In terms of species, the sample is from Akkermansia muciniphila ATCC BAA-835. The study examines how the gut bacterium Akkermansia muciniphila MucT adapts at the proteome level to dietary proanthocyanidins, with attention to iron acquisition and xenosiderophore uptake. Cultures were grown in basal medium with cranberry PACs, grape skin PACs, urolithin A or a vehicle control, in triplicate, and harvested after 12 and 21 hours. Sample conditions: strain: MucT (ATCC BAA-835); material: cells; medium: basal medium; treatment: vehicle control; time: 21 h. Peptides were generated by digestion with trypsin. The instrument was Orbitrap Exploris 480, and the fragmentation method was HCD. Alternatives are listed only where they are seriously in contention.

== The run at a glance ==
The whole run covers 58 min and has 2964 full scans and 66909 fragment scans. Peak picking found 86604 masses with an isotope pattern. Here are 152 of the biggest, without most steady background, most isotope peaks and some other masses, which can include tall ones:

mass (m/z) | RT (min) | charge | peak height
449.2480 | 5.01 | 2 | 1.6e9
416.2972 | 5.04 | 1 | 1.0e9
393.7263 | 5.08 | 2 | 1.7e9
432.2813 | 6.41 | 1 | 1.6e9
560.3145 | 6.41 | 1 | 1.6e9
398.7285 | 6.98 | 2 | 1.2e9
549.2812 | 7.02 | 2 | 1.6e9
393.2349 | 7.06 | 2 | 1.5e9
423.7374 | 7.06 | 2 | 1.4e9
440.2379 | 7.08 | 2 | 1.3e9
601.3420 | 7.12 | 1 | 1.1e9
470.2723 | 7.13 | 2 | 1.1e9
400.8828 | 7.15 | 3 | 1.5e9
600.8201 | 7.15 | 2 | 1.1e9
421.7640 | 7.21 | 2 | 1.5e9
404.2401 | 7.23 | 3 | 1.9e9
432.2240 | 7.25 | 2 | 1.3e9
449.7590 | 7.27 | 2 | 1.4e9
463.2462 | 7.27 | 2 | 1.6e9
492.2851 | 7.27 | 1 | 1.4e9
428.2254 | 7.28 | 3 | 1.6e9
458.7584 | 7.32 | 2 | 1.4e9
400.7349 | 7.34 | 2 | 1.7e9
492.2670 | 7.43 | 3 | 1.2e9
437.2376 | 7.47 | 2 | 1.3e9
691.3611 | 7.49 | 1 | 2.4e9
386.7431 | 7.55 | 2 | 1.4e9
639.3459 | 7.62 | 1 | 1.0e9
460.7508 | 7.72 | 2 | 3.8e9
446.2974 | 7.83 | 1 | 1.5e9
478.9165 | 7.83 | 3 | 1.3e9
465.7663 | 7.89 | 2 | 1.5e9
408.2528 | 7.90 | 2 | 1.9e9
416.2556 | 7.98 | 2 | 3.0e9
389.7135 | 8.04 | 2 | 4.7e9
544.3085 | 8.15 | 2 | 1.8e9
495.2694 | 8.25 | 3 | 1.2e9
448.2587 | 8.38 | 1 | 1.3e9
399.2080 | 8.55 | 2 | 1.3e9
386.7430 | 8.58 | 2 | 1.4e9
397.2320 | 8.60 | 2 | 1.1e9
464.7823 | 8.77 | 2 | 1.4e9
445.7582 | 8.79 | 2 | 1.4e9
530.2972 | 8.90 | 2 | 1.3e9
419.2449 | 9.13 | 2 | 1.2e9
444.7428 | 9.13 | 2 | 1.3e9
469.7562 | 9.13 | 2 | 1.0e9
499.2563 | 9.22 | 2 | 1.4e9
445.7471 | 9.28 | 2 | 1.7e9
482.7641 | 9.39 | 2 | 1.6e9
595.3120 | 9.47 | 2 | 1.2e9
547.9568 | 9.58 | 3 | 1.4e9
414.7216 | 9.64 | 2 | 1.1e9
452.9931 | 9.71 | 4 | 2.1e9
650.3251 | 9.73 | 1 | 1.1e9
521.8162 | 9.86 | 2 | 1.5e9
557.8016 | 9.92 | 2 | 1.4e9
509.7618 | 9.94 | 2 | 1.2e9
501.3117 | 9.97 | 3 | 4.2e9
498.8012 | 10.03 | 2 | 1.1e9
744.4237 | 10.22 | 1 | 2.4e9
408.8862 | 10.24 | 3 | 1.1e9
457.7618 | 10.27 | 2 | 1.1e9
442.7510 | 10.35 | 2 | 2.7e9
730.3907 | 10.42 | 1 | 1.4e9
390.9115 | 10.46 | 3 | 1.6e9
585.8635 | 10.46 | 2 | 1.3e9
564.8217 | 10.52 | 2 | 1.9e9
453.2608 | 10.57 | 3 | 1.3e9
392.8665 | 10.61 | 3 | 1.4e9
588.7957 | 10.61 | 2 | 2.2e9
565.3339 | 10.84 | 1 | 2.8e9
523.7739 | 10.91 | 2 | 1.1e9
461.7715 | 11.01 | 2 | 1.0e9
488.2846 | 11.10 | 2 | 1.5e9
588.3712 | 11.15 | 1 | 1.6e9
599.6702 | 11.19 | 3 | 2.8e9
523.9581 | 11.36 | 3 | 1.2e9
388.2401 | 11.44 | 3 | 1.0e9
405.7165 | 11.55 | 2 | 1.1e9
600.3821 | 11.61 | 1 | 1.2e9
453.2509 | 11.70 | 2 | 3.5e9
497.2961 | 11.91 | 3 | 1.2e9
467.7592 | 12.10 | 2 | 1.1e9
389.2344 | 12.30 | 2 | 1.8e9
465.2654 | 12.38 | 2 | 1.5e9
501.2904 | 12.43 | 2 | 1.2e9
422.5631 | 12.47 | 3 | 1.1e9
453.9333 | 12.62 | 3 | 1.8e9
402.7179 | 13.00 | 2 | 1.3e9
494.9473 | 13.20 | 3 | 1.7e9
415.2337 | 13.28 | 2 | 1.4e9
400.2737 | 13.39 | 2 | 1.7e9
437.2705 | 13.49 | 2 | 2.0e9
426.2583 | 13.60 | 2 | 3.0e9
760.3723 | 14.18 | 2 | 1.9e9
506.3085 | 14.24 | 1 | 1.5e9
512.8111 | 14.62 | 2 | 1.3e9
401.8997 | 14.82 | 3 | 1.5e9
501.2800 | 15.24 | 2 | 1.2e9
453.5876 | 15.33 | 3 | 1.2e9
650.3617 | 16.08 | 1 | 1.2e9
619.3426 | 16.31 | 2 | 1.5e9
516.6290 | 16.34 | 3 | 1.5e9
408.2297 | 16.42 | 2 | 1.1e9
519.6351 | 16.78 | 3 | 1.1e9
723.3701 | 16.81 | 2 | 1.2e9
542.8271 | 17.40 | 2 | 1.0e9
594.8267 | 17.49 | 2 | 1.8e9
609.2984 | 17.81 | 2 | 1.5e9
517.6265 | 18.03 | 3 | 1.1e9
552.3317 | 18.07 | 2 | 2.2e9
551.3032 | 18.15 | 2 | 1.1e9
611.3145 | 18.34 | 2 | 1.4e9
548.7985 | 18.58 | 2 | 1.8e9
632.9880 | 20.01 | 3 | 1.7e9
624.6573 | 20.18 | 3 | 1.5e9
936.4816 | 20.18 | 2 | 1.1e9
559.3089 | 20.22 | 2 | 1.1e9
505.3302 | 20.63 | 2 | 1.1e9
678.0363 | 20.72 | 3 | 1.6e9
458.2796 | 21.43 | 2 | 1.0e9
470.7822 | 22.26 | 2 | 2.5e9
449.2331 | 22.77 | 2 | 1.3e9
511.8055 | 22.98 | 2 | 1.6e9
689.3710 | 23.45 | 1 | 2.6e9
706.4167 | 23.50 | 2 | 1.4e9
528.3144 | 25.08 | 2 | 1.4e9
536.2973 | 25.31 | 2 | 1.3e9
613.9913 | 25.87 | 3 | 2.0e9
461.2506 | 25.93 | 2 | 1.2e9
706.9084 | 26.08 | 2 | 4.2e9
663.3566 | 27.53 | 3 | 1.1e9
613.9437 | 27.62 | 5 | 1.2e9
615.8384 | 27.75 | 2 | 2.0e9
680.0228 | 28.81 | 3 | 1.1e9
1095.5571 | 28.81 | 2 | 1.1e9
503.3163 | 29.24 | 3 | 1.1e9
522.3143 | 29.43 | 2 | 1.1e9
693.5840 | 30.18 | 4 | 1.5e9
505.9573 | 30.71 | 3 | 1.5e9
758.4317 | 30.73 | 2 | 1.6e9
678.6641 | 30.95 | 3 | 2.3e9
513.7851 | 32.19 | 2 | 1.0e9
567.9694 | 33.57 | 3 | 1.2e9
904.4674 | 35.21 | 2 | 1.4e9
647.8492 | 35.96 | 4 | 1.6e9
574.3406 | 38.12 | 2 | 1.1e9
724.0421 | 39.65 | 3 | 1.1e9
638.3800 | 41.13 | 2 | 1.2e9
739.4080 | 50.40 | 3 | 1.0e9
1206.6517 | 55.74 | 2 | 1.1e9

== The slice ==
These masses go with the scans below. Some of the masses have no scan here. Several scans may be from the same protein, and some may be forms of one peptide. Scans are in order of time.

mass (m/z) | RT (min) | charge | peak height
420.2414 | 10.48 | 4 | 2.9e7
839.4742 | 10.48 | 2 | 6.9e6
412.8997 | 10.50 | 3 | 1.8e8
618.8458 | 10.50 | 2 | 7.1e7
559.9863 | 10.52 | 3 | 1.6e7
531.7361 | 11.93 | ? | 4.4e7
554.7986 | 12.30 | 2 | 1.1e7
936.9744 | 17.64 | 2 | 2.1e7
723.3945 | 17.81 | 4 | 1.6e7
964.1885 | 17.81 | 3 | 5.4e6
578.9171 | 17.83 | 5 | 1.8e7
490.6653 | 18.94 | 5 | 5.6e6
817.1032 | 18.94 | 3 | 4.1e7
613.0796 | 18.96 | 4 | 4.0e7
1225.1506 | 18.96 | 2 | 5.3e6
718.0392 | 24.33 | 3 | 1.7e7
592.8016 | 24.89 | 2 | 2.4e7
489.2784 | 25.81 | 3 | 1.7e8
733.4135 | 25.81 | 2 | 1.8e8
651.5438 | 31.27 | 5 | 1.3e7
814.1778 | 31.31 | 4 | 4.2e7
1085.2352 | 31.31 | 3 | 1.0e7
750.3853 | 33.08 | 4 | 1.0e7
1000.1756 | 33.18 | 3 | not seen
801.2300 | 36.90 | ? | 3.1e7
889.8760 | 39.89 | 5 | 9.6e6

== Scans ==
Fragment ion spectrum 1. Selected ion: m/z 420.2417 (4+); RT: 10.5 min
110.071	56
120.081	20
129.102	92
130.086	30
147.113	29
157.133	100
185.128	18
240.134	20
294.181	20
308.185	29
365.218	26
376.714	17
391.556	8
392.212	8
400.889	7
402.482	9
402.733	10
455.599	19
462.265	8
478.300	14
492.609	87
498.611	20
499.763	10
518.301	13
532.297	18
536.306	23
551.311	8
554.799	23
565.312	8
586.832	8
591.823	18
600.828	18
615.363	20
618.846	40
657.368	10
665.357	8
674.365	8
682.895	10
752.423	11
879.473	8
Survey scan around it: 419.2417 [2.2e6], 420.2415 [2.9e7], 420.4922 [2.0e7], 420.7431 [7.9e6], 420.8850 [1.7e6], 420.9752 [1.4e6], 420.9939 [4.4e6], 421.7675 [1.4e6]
Labelled peaks:
147.11	y1 +K
294.18	y2 +F
365.22	y3 +A
478.30	y4 +I
615.36	y5 +H
308.19	y5 2+
752.42	y6 +H
376.71	y6 2+
554.80	y10 2+
618.85	y11 2+ +K
682.90	y12 2+ +K
455.60	y12 3+
498.61	y13 3+ +E
536.31	y14 3+ +I
402.48	y14 4+
185.13	b2 +AI
532.30	b10 2+
600.83	b11 2+ +H
400.89	b11 3+
657.37	b12 2+ +I
462.27	b13 3+ +A
129.10	y1-H2O
130.09	y1-NH3
591.82	b11-H2O 2+
157.13	a2
110.07	H immonium
120.08	F immonium
402.73	y14 4+ 13C
Putative peptide: AIEKKGEGIHHIAFK
Chance of being right: 0.99
Could also be: nothing close
Protein: Methylmalonyl-CoA epimerase (Amuc_0200, B2UM95)

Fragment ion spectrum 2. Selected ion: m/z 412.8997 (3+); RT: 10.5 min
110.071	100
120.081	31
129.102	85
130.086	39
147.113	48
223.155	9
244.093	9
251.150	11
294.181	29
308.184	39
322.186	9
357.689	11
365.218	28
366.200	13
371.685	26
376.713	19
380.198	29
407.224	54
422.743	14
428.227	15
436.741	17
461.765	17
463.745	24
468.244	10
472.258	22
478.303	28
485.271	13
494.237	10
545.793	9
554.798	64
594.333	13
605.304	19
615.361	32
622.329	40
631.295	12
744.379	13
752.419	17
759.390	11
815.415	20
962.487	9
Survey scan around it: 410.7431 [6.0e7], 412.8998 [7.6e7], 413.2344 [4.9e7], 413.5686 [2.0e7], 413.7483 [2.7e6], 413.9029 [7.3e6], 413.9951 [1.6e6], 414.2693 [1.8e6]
Relative to scan 1, this peptide measures about 441.26 Da lighter. Shared peaks include scan 1's y2, y3, y4, y5, y5 2+, y6, y6 2+ and y10 2+. Moved by the same mass, divided by the ion's charge: that scan's b11 2+ to 380.20 (b7 2+ here), b12 2+ to 436.74 (b8 2+ here).
Labelled peaks:
147.11	y1 +K
294.18	y2 +F
365.22	y3 +A
478.30	y4 +I
615.36	y5 +H
308.18	y5 2+
752.42	y6 +H
376.71	y6 2+
461.77	y8 2+ +GI
554.80	y10 2+ +GE
485.27	b5
622.33	b6 +H
759.39	b7 +H
380.20	b7 2+
436.74	b8 2+ +I
472.26	b9 2+ +A
545.79	b10 2+ +F
129.10	y1-H2O
130.09	y1-NH3
468.24	b5-NH3
605.30	b6-NH3
371.69	b7-NH3 2+
428.23	b8-NH3 2+
463.75	b9-NH3 2+
594.33	a6
407.22	parent-NH3 3+
223.16	int(IH-CO)
244.09	int(GEG)
251.15	int(IH)
322.19	int(HIA)
110.07	H immonium
120.08	F immonium
Putative peptide: KGEGIHHIAFK
Chance of being right: 0.99
Could also be: nothing close
Protein: Methylmalonyl-CoA epimerase (Amuc_0200, B2UM95)

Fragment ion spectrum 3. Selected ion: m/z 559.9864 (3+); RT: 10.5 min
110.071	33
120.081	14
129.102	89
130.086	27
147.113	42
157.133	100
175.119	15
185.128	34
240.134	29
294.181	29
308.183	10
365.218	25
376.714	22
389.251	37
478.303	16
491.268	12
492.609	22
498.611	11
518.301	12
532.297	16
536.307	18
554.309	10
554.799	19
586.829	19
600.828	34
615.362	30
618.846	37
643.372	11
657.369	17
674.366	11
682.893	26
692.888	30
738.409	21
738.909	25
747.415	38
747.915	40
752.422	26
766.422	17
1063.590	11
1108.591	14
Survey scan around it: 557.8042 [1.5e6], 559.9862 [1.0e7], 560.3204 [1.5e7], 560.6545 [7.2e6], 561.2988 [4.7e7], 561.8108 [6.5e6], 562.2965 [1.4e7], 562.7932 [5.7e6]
The same neutral mass as scan 1, at another charge and at about the same time. Shared peaks include that scan's y5 2+, y6, y6 2+, y10 2+, y11 2+, y12 2+, y13 3+ and y14 3+.
Labelled peaks:
147.11	y1 +K
294.18	y2 +F
365.22	y3 +A
478.30	y4 +I
615.36	y5 +H
308.18	y5 2+
752.42	y6 +H
376.71	y6 2+
1108.59	y10
554.80	y10 2+
618.85	y11 2+ +K
682.89	y12 2+ +K
747.42	y13 2+ +E
498.61	y13 3+
536.31	y14 3+ +I
185.13	b2 +AI
1063.59	b10
532.30	b10 2+
600.83	b11 2+ +H
657.37	b12 2+ +I
692.89	b13 2+ +A
766.42	b14 2+ +F
129.10	y1-H2O
130.09	y1-NH3
738.41	b7-H2O
157.13	a2
554.31	parent-NH3 3+
110.07	H immonium
120.08	F immonium
747.92	y13 2+ 13C
Putative peptide: AIEKKGEGIHHIAFK
Chance of being right: 0.99
Could also be: nothing close
Protein: Methylmalonyl-CoA epimerase (Amuc_0200, B2UM95)

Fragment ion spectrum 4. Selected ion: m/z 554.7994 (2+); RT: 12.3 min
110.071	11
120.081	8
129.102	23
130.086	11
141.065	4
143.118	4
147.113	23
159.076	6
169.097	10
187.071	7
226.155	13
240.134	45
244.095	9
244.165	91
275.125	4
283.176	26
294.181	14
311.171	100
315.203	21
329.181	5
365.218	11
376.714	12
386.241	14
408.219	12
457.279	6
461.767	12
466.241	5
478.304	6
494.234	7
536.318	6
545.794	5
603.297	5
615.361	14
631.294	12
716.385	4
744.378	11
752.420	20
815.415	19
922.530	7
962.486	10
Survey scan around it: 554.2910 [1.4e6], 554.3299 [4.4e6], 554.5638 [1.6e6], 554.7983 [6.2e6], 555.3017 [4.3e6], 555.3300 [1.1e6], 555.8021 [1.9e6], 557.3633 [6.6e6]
Against scan 2, this peptide measures about 128.09 Da lighter. The peaks in common include that scan's y1, y2, y3, y4, y5, y6, y6 2+ and y8 2+. Shifted by that mass: that scan's b6 to 494.23 (b5 here), b7 to 631.29 (b6 here).
Labelled peaks:
147.11	y1 +K
294.18	y2 +F
365.22	y3 +A
478.30	y4 +I
615.36	y5 +H
752.42	y6 +H
376.71	y6 2+
922.53	y8 +GI
461.77	y8 2+
187.07	b2 +GE
244.10	b3 +G
494.23	b5 +IH
631.29	b6 +H
744.38	b7 +I
815.42	b8 +A
962.49	b9 +F
129.10	y1-H2O
130.09	y1-NH3
159.08	a2
466.24	a5
603.30	a6
716.39	a7
545.79	parent-H2O 2+
110.07	H immonium
120.08	F immonium
Putative peptide: GEGIHHIAFK
Chance of being right: 0.99
Could also be: nothing close
Protein: Methylmalonyl-CoA epimerase (Amuc_0200, B2UM95)

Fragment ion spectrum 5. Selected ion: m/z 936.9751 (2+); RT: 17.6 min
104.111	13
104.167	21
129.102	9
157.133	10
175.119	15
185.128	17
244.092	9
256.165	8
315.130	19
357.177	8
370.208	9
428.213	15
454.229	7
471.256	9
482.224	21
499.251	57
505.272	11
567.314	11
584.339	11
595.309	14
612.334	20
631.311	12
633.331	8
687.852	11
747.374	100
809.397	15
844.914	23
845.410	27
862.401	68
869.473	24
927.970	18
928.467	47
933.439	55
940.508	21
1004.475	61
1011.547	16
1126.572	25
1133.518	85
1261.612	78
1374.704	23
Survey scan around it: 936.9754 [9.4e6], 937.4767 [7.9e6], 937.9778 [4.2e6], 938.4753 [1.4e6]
Labelled peaks: no ion series assigned
Putative peptide: not identified

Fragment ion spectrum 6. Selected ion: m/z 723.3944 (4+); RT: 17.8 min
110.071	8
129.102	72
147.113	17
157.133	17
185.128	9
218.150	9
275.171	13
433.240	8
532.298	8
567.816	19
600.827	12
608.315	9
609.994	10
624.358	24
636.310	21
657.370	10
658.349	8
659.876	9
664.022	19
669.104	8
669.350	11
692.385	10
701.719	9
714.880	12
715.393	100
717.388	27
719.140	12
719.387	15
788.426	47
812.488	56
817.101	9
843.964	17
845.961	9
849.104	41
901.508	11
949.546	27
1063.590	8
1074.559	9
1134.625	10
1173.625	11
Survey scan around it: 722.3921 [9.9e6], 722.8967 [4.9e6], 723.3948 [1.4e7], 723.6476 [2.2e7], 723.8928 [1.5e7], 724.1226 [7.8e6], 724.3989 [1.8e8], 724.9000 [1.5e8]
Relative to scan 1, this peptide measures about 1212.61 Da heavier. The peaks in common include scan 1's b2, b10 2+, b11 2+, b12 2+ and y1.
Labelled peaks:
147.11	y1 +K
218.15	y2 +A
433.24	y4 +SQ
717.39	y7 +GNI
788.43	y8 +A
901.51	y9 +I
845.96	y16 2+
609.99	y17 3+ +H
817.10	y23 3+
185.13	b2 +AI
1063.59	b10
532.30	b10 2+
600.83	b11 2+ +H
657.37	b12 2+ +I
664.02	b18 3+
701.72	b19 3+ +I
129.10	y1-H2O
157.13	a2
719.14	parent-NH3 4+
110.07	H immonium
719.39	parent-NH3 4+ 13C
Putative peptide: AIEKKGEGIHHIAFKTNDIAGNISQAK
Chance of being right: 0.90
Could also be: nothing close
Protein: Methylmalonyl-CoA epimerase (Amuc_0200, B2UM95)

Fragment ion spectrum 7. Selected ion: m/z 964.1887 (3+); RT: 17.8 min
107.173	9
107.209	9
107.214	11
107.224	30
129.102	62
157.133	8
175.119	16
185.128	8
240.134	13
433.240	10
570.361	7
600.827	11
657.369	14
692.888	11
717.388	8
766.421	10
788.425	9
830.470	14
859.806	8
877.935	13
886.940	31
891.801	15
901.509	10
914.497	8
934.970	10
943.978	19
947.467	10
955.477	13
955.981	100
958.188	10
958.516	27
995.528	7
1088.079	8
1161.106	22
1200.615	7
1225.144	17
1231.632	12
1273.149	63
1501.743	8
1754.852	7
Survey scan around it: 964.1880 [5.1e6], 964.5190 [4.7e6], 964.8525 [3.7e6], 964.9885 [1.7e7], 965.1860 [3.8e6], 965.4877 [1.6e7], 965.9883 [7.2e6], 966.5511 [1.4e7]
Same neutral mass as scan 6, at another charge and at about the same time. Shared peaks include scan 6's b2, b11 2+, b12 2+, y4, y7, y8 and y9.
Labelled peaks:
433.24	y4
717.39	y7 +GNI
788.43	y8 +A
901.51	y9 +I
1231.63	y12 +TND
1161.11	y22 2+
1225.14	y23 2+ +K
859.81	y24 3+ +K
185.13	b2 +AI
570.36	b5 +EKK
600.83	b11 2+
657.37	b12 2+ +I
692.89	b13 2+ +A
766.42	b14 2+ +F
830.47	b15 2+ +K
995.53	b18 2+ +TND
129.10	y1-H2O
157.13	a2
958.19	parent-H2O 3+
958.52	parent-NH3 3+
Putative peptide: AIEKKGEGIHHIAFKTNDIAGNISQAK
Chance of being right: 0.99
Could also be: nothing close
Protein: Methylmalonyl-CoA epimerase (Amuc_0200, B2UM95)

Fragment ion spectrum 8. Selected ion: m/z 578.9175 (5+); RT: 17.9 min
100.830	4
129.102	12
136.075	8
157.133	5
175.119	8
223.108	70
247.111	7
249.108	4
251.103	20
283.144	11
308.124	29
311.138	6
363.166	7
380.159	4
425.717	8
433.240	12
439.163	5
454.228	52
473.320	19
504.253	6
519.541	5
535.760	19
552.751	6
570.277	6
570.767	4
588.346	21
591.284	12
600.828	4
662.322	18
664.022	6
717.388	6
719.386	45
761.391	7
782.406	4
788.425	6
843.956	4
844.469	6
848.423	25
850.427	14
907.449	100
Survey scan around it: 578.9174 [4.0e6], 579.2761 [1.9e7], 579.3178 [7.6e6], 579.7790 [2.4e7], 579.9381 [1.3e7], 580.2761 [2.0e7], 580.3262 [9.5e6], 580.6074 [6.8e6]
The same neutral mass as scan 6, in a different charge state and at about the same time. Recurring here: that scan's b11 2+, b18 3+, y4, y7 and y8.
Labelled peaks:
433.24	y4
717.39	y7 +GNI
788.43	y8 +A
600.83	b11 2+
664.02	b18 3+
129.10	y1-H2O
157.13	a2
Putative peptide: AIEKKGEGIHHIAFKTNDIAGNISQAK
Chance of being right: 0.60
Could also be: nothing close
Protein: Methylmalonyl-CoA epimerase (Amuc_0200, B2UM95), if the peptide is right
Probably co-isolated: YFSVASGGGTGR/2 at m/z 579.78, with y1 175.12, b2 311.14, y6 504.25, y7 591.28, y8 662.32, y9 761.39, y10 848.42

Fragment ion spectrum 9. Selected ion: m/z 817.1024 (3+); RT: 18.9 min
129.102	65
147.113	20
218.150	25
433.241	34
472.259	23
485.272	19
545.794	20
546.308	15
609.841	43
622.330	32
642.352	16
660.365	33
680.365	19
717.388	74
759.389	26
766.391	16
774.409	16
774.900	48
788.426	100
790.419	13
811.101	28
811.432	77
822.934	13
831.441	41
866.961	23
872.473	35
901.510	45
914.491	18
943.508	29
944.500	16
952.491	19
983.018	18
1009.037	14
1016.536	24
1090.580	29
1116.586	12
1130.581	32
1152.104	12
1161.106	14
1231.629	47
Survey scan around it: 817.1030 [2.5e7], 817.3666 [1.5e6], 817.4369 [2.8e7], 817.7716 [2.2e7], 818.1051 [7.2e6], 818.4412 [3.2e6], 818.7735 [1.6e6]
Relative to scan 7, the neutral mass is about 441.26 Da lighter. The peaks in common include scan 7's y4, y7, y8, y9, y12 and y22 2+. Moved by the same mass, divided by the ion's charge: that scan's b13 2+ to 472.26 (b9 2+ here), b14 2+ to 545.79 (b10 2+ here), b15 2+ to 609.84 (b11 2+ here), b18 2+ to 774.90 (b14 2+ here).
Labelled peaks:
147.11	y1 +K
218.15	y2 +A
433.24	y4 +SQ
660.37	y6 +NI
717.39	y7 +G
788.43	y8 +A
901.51	y9 +I
1016.54	y10 +D
1130.58	y11 +N
1231.63	y12 +T
680.37	y13 2+ +K
914.49	y17 2+
983.02	y18 2+ +H
1161.11	y22 2+
774.41	y22 3+
485.27	b5
622.33	b6 +H
759.39	b7 +H
872.47	b8 +I
943.51	b9 +A
472.26	b9 2+
1090.58	b10 +F
545.79	b10 2+
609.84	b11 2+ +K
774.90	b14 2+ +TND
831.44	b15 2+ +I
866.96	b16 2+ +A
952.49	b18 2+ +GN
1009.04	b19 2+ +I
1116.59	b21 2+ +SQ
1152.10	b22 2+ +A
129.10	y1-H2O
642.35	y6-H2O
766.39	b14-NH3 2+
822.93	b15-NH3 2+
811.10	parent-H2O 3+
811.43	parent-NH3 3+
Putative peptide: KGEGIHHIAFKTNDIAGNISQAK
Chance of being right: 0.99
Could also be: nothing close
Protein: Methylmalonyl-CoA epimerase (Amuc_0200, B2UM95)

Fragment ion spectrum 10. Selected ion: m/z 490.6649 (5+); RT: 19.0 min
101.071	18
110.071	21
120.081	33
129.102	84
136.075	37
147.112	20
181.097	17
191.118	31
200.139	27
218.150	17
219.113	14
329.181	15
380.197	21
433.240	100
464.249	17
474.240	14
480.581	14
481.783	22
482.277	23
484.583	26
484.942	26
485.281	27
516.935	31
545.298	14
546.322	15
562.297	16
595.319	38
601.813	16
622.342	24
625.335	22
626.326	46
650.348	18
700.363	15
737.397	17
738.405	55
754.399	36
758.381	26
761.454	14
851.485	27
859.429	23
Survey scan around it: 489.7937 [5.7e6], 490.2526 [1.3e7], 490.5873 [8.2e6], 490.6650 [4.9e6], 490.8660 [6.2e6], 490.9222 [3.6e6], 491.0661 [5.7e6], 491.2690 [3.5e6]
The same neutral mass as scan 9, in a different charge state and at about the same time. Shared peaks include that scan's y1, y2 and y4.
Labelled peaks:
147.11	y1 +K
218.15	y2 +A
433.24	y4 +SQ
546.32	y5 +I
380.20	b7 2+
516.94	b14 3+
129.10	y1-H2O
200.14	y2-H2O
329.18	y3-NH3
700.36	y7-NH3
101.07	Q immonium
110.07	H immonium
120.08	F immonium
Putative peptide: KGEGIHHIAFKTNDIAGNISQAK
Chance of being right: 0.90
Could also be: nothing close
Protein: Methylmalonyl-CoA epimerase (Amuc_0200, B2UM95)

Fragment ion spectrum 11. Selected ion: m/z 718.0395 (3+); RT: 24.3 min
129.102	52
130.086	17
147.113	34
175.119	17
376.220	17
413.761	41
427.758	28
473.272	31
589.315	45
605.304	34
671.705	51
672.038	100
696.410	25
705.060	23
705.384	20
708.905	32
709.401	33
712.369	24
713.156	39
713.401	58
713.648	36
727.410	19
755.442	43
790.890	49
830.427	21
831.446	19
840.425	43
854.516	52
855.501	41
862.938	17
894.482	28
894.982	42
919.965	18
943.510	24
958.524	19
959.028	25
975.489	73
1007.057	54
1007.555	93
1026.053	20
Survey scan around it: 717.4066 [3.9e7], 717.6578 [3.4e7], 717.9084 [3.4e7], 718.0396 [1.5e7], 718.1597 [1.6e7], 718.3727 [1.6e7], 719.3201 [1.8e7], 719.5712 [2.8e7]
Labelled peaks:
147.11	y1 +K
376.22	y3 +TQ
473.27	y4 +P
830.43	y7 +EEV
943.51	y8 +I
589.32	y10 2+ +PH
975.49	b9
605.30	b11 2+ +PH
790.89	b14 2+ +IEE
840.43	b15 2+ +V
129.10	y1-H2O
130.09	y1-NH3
712.37	parent-NH3 3+
Putative peptide: YRDALGLGEPHIEEVPTQK
Chance of being right: 0.90
Could also be: nothing close
Protein: Methylmalonyl-CoA epimerase (Amuc_0200, B2UM95)

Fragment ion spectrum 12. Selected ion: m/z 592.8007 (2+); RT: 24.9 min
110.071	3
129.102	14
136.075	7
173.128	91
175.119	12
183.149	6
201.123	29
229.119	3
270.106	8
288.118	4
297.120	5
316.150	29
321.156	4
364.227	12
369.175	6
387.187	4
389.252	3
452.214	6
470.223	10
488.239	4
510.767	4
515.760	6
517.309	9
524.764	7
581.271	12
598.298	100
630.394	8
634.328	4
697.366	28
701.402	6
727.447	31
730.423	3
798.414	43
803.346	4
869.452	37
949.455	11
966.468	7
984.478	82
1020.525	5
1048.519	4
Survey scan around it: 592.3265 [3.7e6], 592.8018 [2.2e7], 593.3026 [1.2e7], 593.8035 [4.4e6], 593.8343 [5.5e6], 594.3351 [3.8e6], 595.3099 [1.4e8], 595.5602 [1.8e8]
Labelled peaks:
175.12	y1 +R
598.30	y4 +PYY
697.37	y5 +V
798.41	y6 +T
869.45	y7 +A
984.48	y8 +D
201.12	b2 +SL
316.15	b3 +D
387.19	b4 +A
488.24	b5 +T
321.16	y2-NH3
581.27	y4-NH3
966.47	y8-H2O
369.18	b4-H2O
470.22	b5-H2O
173.13	a2
229.12	int(LD)
270.11	int(DAT-H2O)
288.12	int(DAT)
136.08	Y immonium
Putative peptide: SLDATVPYYR
Chance of being right: 0.99
Could also be: nothing close
Protein: Methylmalonyl-CoA epimerase (Amuc_0200, B2UM95)

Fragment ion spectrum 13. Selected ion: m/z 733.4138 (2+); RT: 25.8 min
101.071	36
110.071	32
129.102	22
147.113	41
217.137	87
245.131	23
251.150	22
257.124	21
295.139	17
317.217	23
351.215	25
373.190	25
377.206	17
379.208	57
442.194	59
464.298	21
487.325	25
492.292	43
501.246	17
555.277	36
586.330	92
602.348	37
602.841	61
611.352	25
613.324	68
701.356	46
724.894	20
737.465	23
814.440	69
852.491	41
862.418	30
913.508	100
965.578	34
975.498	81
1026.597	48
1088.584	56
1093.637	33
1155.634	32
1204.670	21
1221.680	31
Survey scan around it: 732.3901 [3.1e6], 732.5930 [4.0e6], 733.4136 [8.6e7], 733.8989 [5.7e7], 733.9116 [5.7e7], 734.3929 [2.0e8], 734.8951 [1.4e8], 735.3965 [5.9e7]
Labelled peaks:
147.11	y1 +K
317.22	y3 +AV
487.33	y5 +GI
737.47	y7 +HI
852.49	y8 +D
965.58	y9 +I
1093.64	y10 +Q
1221.68	y11 +Q
611.35	y11 2+
245.13	b2 +MI
373.19	b3 +Q
501.25	b4 +Q
129.10	y1-H2O
1204.67	y11-NH3
602.35	y11-H2O 2+
602.84	y11-NH3 2+
217.14	a2
724.89	parent-NH3 2+
101.07	Q immonium
110.07	H immonium
Putative peptide: MIQQIDHIGIAVK
Chance of being right: 0.99
Could also be: nothing close
Protein: Methylmalonyl-CoA epimerase (Amuc_0200, B2UM95)

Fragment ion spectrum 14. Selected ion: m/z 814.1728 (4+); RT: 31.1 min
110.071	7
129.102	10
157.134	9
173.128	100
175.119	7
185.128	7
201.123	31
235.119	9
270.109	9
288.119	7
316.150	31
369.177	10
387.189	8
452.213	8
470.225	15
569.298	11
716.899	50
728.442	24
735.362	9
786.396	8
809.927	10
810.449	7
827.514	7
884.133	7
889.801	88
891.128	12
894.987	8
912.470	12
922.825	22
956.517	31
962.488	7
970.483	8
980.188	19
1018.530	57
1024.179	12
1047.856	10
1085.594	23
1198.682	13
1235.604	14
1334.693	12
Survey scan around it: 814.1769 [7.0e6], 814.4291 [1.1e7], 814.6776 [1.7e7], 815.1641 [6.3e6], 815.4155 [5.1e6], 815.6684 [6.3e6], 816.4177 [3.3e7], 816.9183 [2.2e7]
Against scan 12, this peptide measures about 2069.08 Da heavier. The peaks in common include scan 12's b2, b3, b4 and y1.
Labelled peaks:
175.12	y1 +R
728.44	y6
827.51	y7 +V
1085.59	y9 +EE
1198.68	y10 +I
716.90	y12 2+ +PH
809.93	y14 2+ +GE
894.99	y16 2+ +GL
889.80	y23 3+
922.83	y24 3+ +V
980.19	y26 3+ +AT
1018.53	y27 3+ +D
201.12	b2 +SL
316.15	b3 +D
387.19	b4 +A
369.18	b4-H2O
470.23	b5-H2O
569.30	b6-H2O
173.13	a2
157.13	int(AL-CO)
185.13	int(AL)
235.12	int(PH)
270.11	int(DAT-H2O)
288.12	int(DAT)
110.07	H immonium
Putative peptide: SLDATVPYYRDALGLGEPHIEEVPTQKVR
Chance of being right: 0.90
Could also be: nothing close
Protein: Methylmalonyl-CoA epimerase (Amuc_0200, B2UM95)

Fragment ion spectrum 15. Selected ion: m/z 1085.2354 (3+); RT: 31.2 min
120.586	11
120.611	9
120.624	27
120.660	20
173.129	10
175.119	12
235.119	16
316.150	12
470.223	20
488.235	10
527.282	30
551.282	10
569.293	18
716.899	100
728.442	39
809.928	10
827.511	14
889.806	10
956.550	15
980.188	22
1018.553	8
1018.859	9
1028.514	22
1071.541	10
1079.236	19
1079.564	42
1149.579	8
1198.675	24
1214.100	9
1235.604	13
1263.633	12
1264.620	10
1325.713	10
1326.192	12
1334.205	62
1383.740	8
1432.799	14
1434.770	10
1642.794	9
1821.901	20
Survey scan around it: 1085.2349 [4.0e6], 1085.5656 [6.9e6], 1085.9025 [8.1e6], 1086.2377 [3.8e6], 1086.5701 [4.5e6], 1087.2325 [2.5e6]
The same neutral mass as scan 14, at another charge and at about the same time. Shared peaks include scan 14's b3, y1, y6, y7, y10, y12 2+, y14 2+ and y26 3+.
Labelled peaks:
175.12	y1 +R
728.44	y6
827.51	y7 +V
956.55	y8 +E
1198.68	y10 +IE
1432.80	y12 +PH
716.90	y12 2+
809.93	y14 2+ +GE
1334.21	y23 2+
1383.74	y24 2+ +V
980.19	y26 3+ +AT
316.15	b3 +SLD
488.24	b5 +AT
1821.90	b17
1028.51	b19 2+ +PH
1149.58	b21 2+ +IE
1214.10	b22 2+ +E
1263.63	b23 2+ +V
470.22	b5-H2O
569.29	b6-H2O
173.13	a2
1079.24	parent-H2O 3+
1079.56	parent-NH3 3+
235.12	int(PH)
Putative peptide: SLDATVPYYRDALGLGEPHIEEVPTQKVR
Chance of being right: 0.90
Could also be: nothing close
Protein: Methylmalonyl-CoA epimerase (Amuc_0200, B2UM95)

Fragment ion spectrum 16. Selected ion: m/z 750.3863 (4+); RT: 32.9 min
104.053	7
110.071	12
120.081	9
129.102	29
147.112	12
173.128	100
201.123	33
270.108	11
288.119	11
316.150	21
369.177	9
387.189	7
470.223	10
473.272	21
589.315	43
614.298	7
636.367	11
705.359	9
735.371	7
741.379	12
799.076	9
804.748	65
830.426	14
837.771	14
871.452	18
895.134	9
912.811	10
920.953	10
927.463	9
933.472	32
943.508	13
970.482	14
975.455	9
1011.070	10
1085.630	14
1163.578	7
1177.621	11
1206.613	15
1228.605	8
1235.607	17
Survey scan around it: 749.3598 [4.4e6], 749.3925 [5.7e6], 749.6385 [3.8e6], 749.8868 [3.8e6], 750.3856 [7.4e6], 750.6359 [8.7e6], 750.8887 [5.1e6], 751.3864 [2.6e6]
Relative to scan 14, this peptide measures about 255.15 Da lighter. The peaks in common include scan 14's b2, b3 and b4. Moved by the same mass, divided by the ion's charge: that scan's y12 2+ to 589.32 (y10 2+ here), y23 3+ to 804.75 (y21 3+ here), y24 3+ to 837.77 (y22 3+ here), y26 3+ to 895.13 (y24 3+ here), y27 3+ to 933.47 (y25 3+ here).
Labelled peaks:
147.11	y1 +K
473.27	y4 +PTQ
830.43	y7 +EEV
943.51	y8 +I
1177.62	y10 +PH
589.32	y10 2+
1206.61	y21 2+
804.75	y21 3+
837.77	y22 3+ +V
871.45	y23 3+ +T
895.13	y24 3+ +A
933.47	y25 3+ +D
201.12	b2 +SL
316.15	b3 +D
387.19	b4 +A
129.10	y1-H2O
369.18	b4-H2O
470.22	b5-H2O
173.13	a2
270.11	int(DAT-H2O)
288.12	int(DAT)
705.36	int(PHIEEV)
110.07	H immonium
Putative peptide: SLDATVPYYRDALGLGEPHIEEVPTQK
Chance of being right: 0.90
Could also be: nothing close
Protein: Methylmalonyl-CoA epimerase (Amuc_0200, B2UM95)

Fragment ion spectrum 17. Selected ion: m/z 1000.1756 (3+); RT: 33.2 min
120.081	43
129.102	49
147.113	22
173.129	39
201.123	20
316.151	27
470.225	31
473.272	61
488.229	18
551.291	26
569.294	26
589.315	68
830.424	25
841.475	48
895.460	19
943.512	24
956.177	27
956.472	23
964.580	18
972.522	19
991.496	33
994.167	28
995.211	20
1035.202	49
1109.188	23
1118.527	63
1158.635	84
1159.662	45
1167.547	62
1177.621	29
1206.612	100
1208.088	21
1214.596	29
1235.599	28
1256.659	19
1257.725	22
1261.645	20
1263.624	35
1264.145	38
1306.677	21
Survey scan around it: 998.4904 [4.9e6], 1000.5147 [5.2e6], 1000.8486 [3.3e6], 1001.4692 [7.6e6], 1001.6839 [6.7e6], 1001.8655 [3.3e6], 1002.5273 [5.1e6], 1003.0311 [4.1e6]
Same neutral mass as scan 16, at another charge and at about the same time. Recurring here: that scan's b3, y1, y4, y7, y8, y10, y10 2+ and y21 2+.
Labelled peaks:
147.11	y1 +K
473.27	y4 +PTQ
830.42	y7 +EEV
943.51	y8 +I
1177.62	y10 +PH
589.32	y10 2+
1206.61	y21 2+
201.12	b2 +SL
316.15	b3 +D
1263.62	b23 2+
129.10	y1-H2O
470.23	b5-H2O
569.29	b6-H2O
173.13	a2
994.17	parent-H2O 3+
Putative peptide: SLDATVPYYRDALGLGEPHIEEVPTQK
Chance of being right: 0.90
Could also be: nothing close
Protein: Methylmalonyl-CoA epimerase (Amuc_0200, B2UM95)

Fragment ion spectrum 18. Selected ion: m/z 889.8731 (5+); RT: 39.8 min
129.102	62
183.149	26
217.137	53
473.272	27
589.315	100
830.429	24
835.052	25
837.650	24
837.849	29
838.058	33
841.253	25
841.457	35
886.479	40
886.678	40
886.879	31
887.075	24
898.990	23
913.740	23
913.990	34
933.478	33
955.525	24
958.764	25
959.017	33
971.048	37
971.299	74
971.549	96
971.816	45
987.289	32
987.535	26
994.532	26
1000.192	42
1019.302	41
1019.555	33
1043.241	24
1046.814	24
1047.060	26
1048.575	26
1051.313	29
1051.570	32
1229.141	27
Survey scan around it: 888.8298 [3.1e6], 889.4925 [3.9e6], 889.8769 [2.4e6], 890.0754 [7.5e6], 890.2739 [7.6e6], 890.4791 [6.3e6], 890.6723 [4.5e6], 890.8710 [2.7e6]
Compared with scan 16, the neutral mass is about 1446.81 Da heavier. Recurring here: scan 16's y4, y7, y10 2+ and y25 3+.
Labelled peaks:
473.27	y4
830.43	y7 +EEV
589.32	y10 2+ +PHI
933.48	y25 3+
1000.19	y27 3+ +SL
1229.14	b22 2+
129.10	y1-H2O
959.02	b18-H2O 2+
217.14	a2
886.48	parent-NH3 5+
886.68	parent-NH3 5+ 13C
886.88	parent-NH3 5+ 13C2
887.08	parent-NH3 5+ 13C3
Putative peptide: MIQQIDHIGIAVKSLDATVPYYRDALGLGEPHIEEVPTQK
Chance of being right: 0.60
Could also be: nothing close
Protein: Methylmalonyl-CoA epimerase (Amuc_0200, B2UM95), if the peptide is right

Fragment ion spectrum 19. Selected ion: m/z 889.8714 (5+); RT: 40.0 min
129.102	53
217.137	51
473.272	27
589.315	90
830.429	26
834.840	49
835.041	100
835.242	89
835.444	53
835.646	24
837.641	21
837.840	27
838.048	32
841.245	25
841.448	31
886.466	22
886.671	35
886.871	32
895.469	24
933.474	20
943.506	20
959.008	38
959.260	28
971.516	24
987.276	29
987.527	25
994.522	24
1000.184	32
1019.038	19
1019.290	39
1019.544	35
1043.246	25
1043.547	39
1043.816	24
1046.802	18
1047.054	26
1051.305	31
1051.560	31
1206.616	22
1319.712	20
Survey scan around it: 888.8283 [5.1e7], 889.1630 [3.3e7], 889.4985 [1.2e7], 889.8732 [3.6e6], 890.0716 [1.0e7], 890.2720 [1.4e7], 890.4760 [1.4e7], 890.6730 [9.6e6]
Relative to scan 16, this peptide measures about 1446.80 Da heavier. Shared peaks include that scan's y4, y7, y8, y10 2+, y21 2+ and y25 3+.
Labelled peaks:
473.27	y4
830.43	y7 +EEV
943.51	y8 +I
589.32	y10 2+ +PH
1206.62	y21 2+
933.47	y25 3+
1000.18	y27 3+ +SL
1319.71	b12
971.52	b26 3+
129.10	y1-H2O
959.01	b18-H2O 2+
217.14	a2
886.47	parent-NH3 5+
886.67	parent-NH3 5+ 13C
886.87	parent-NH3 5+ 13C2
Putative peptide: MIQQIDHIGIAVKSLDATVPYYRDALGLGEPHIEEVPTQK
Chance of being right: 0.60
Could also be: nothing close
Protein: Methylmalonyl-CoA epimerase (Amuc_0200, B2UM95), if the peptide is right

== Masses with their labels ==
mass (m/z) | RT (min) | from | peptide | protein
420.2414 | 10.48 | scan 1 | AIEKKGEGIHHIAFK | Methylmalonyl-CoA epimerase (B2UM95)
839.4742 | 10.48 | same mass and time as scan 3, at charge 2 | AIEKKGEGIHHIAFK | Methylmalonyl-CoA epimerase (B2UM95)
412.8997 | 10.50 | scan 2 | KGEGIHHIAFK | Methylmalonyl-CoA epimerase (B2UM95)
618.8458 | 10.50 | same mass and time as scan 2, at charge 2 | KGEGIHHIAFK | Methylmalonyl-CoA epimerase (B2UM95)
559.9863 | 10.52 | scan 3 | AIEKKGEGIHHIAFK | Methylmalonyl-CoA epimerase (B2UM95)
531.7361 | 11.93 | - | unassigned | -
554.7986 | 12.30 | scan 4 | GEGIHHIAFK | Methylmalonyl-CoA epimerase (B2UM95)
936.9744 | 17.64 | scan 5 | unassigned | -
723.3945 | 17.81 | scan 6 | AIEKKGEGIHHIAFKTNDIAGNISQAK | Methylmalonyl-CoA epimerase (B2UM95)
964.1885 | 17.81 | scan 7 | AIEKKGEGIHHIAFKTNDIAGNISQAK | Methylmalonyl-CoA epimerase (B2UM95)
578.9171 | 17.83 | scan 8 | AIEKKGEGIHHIAFKTNDIAGNISQAK (uncertain) | Methylmalonyl-CoA epimerase (B2UM95), if the peptide is right
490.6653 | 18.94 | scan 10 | KGEGIHHIAFKTNDIAGNISQAK | Methylmalonyl-CoA epimerase (B2UM95)
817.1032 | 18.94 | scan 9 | KGEGIHHIAFKTNDIAGNISQAK | Methylmalonyl-CoA epimerase (B2UM95)
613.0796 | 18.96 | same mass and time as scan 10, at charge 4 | KGEGIHHIAFKTNDIAGNISQAK | Methylmalonyl-CoA epimerase (B2UM95)
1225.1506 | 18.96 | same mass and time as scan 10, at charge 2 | KGEGIHHIAFKTNDIAGNISQAK | Methylmalonyl-CoA epimerase (B2UM95)
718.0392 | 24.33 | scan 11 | YRDALGLGEPHIEEVPTQK | Methylmalonyl-CoA epimerase (B2UM95)
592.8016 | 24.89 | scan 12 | SLDATVPYYR | Methylmalonyl-CoA epimerase (B2UM95)
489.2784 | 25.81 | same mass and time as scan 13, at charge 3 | MIQQIDHIGIAVK | Methylmalonyl-CoA epimerase (B2UM95)
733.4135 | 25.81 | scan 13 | MIQQIDHIGIAVK | Methylmalonyl-CoA epimerase (B2UM95)
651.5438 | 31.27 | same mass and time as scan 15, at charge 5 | SLDATVPYYRDALGLGEPHIEEVPTQKVR | Methylmalonyl-CoA epimerase (B2UM95)
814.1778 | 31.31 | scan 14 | SLDATVPYYRDALGLGEPHIEEVPTQKVR | Methylmalonyl-CoA epimerase (B2UM95)
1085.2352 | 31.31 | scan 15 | SLDATVPYYRDALGLGEPHIEEVPTQKVR | Methylmalonyl-CoA epimerase (B2UM95)
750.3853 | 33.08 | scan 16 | SLDATVPYYRDALGLGEPHIEEVPTQK | Methylmalonyl-CoA epimerase (B2UM95)
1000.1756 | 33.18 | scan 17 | SLDATVPYYRDALGLGEPHIEEVPTQK | Methylmalonyl-CoA epimerase (B2UM95)
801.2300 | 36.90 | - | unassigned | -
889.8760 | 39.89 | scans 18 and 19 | MIQQIDHIGIAVKSLDATVPYYRDALGLGEPHIEEVPTQK (uncertain) | Methylmalonyl-CoA epimerase (B2UM95), if the peptide is right

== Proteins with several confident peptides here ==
- Scans 1, 2, 3, 4, 6, 7, 9, 10, 11, 12, 13, 14, 15, 16 and 17: 10 peptides of Methylmalonyl-CoA epimerase (Amuc_0200, B2UM95). These scans cover residues 1-42 and 68-94 of its 140 residues. Scans 8, 18 and 19 may belong here too.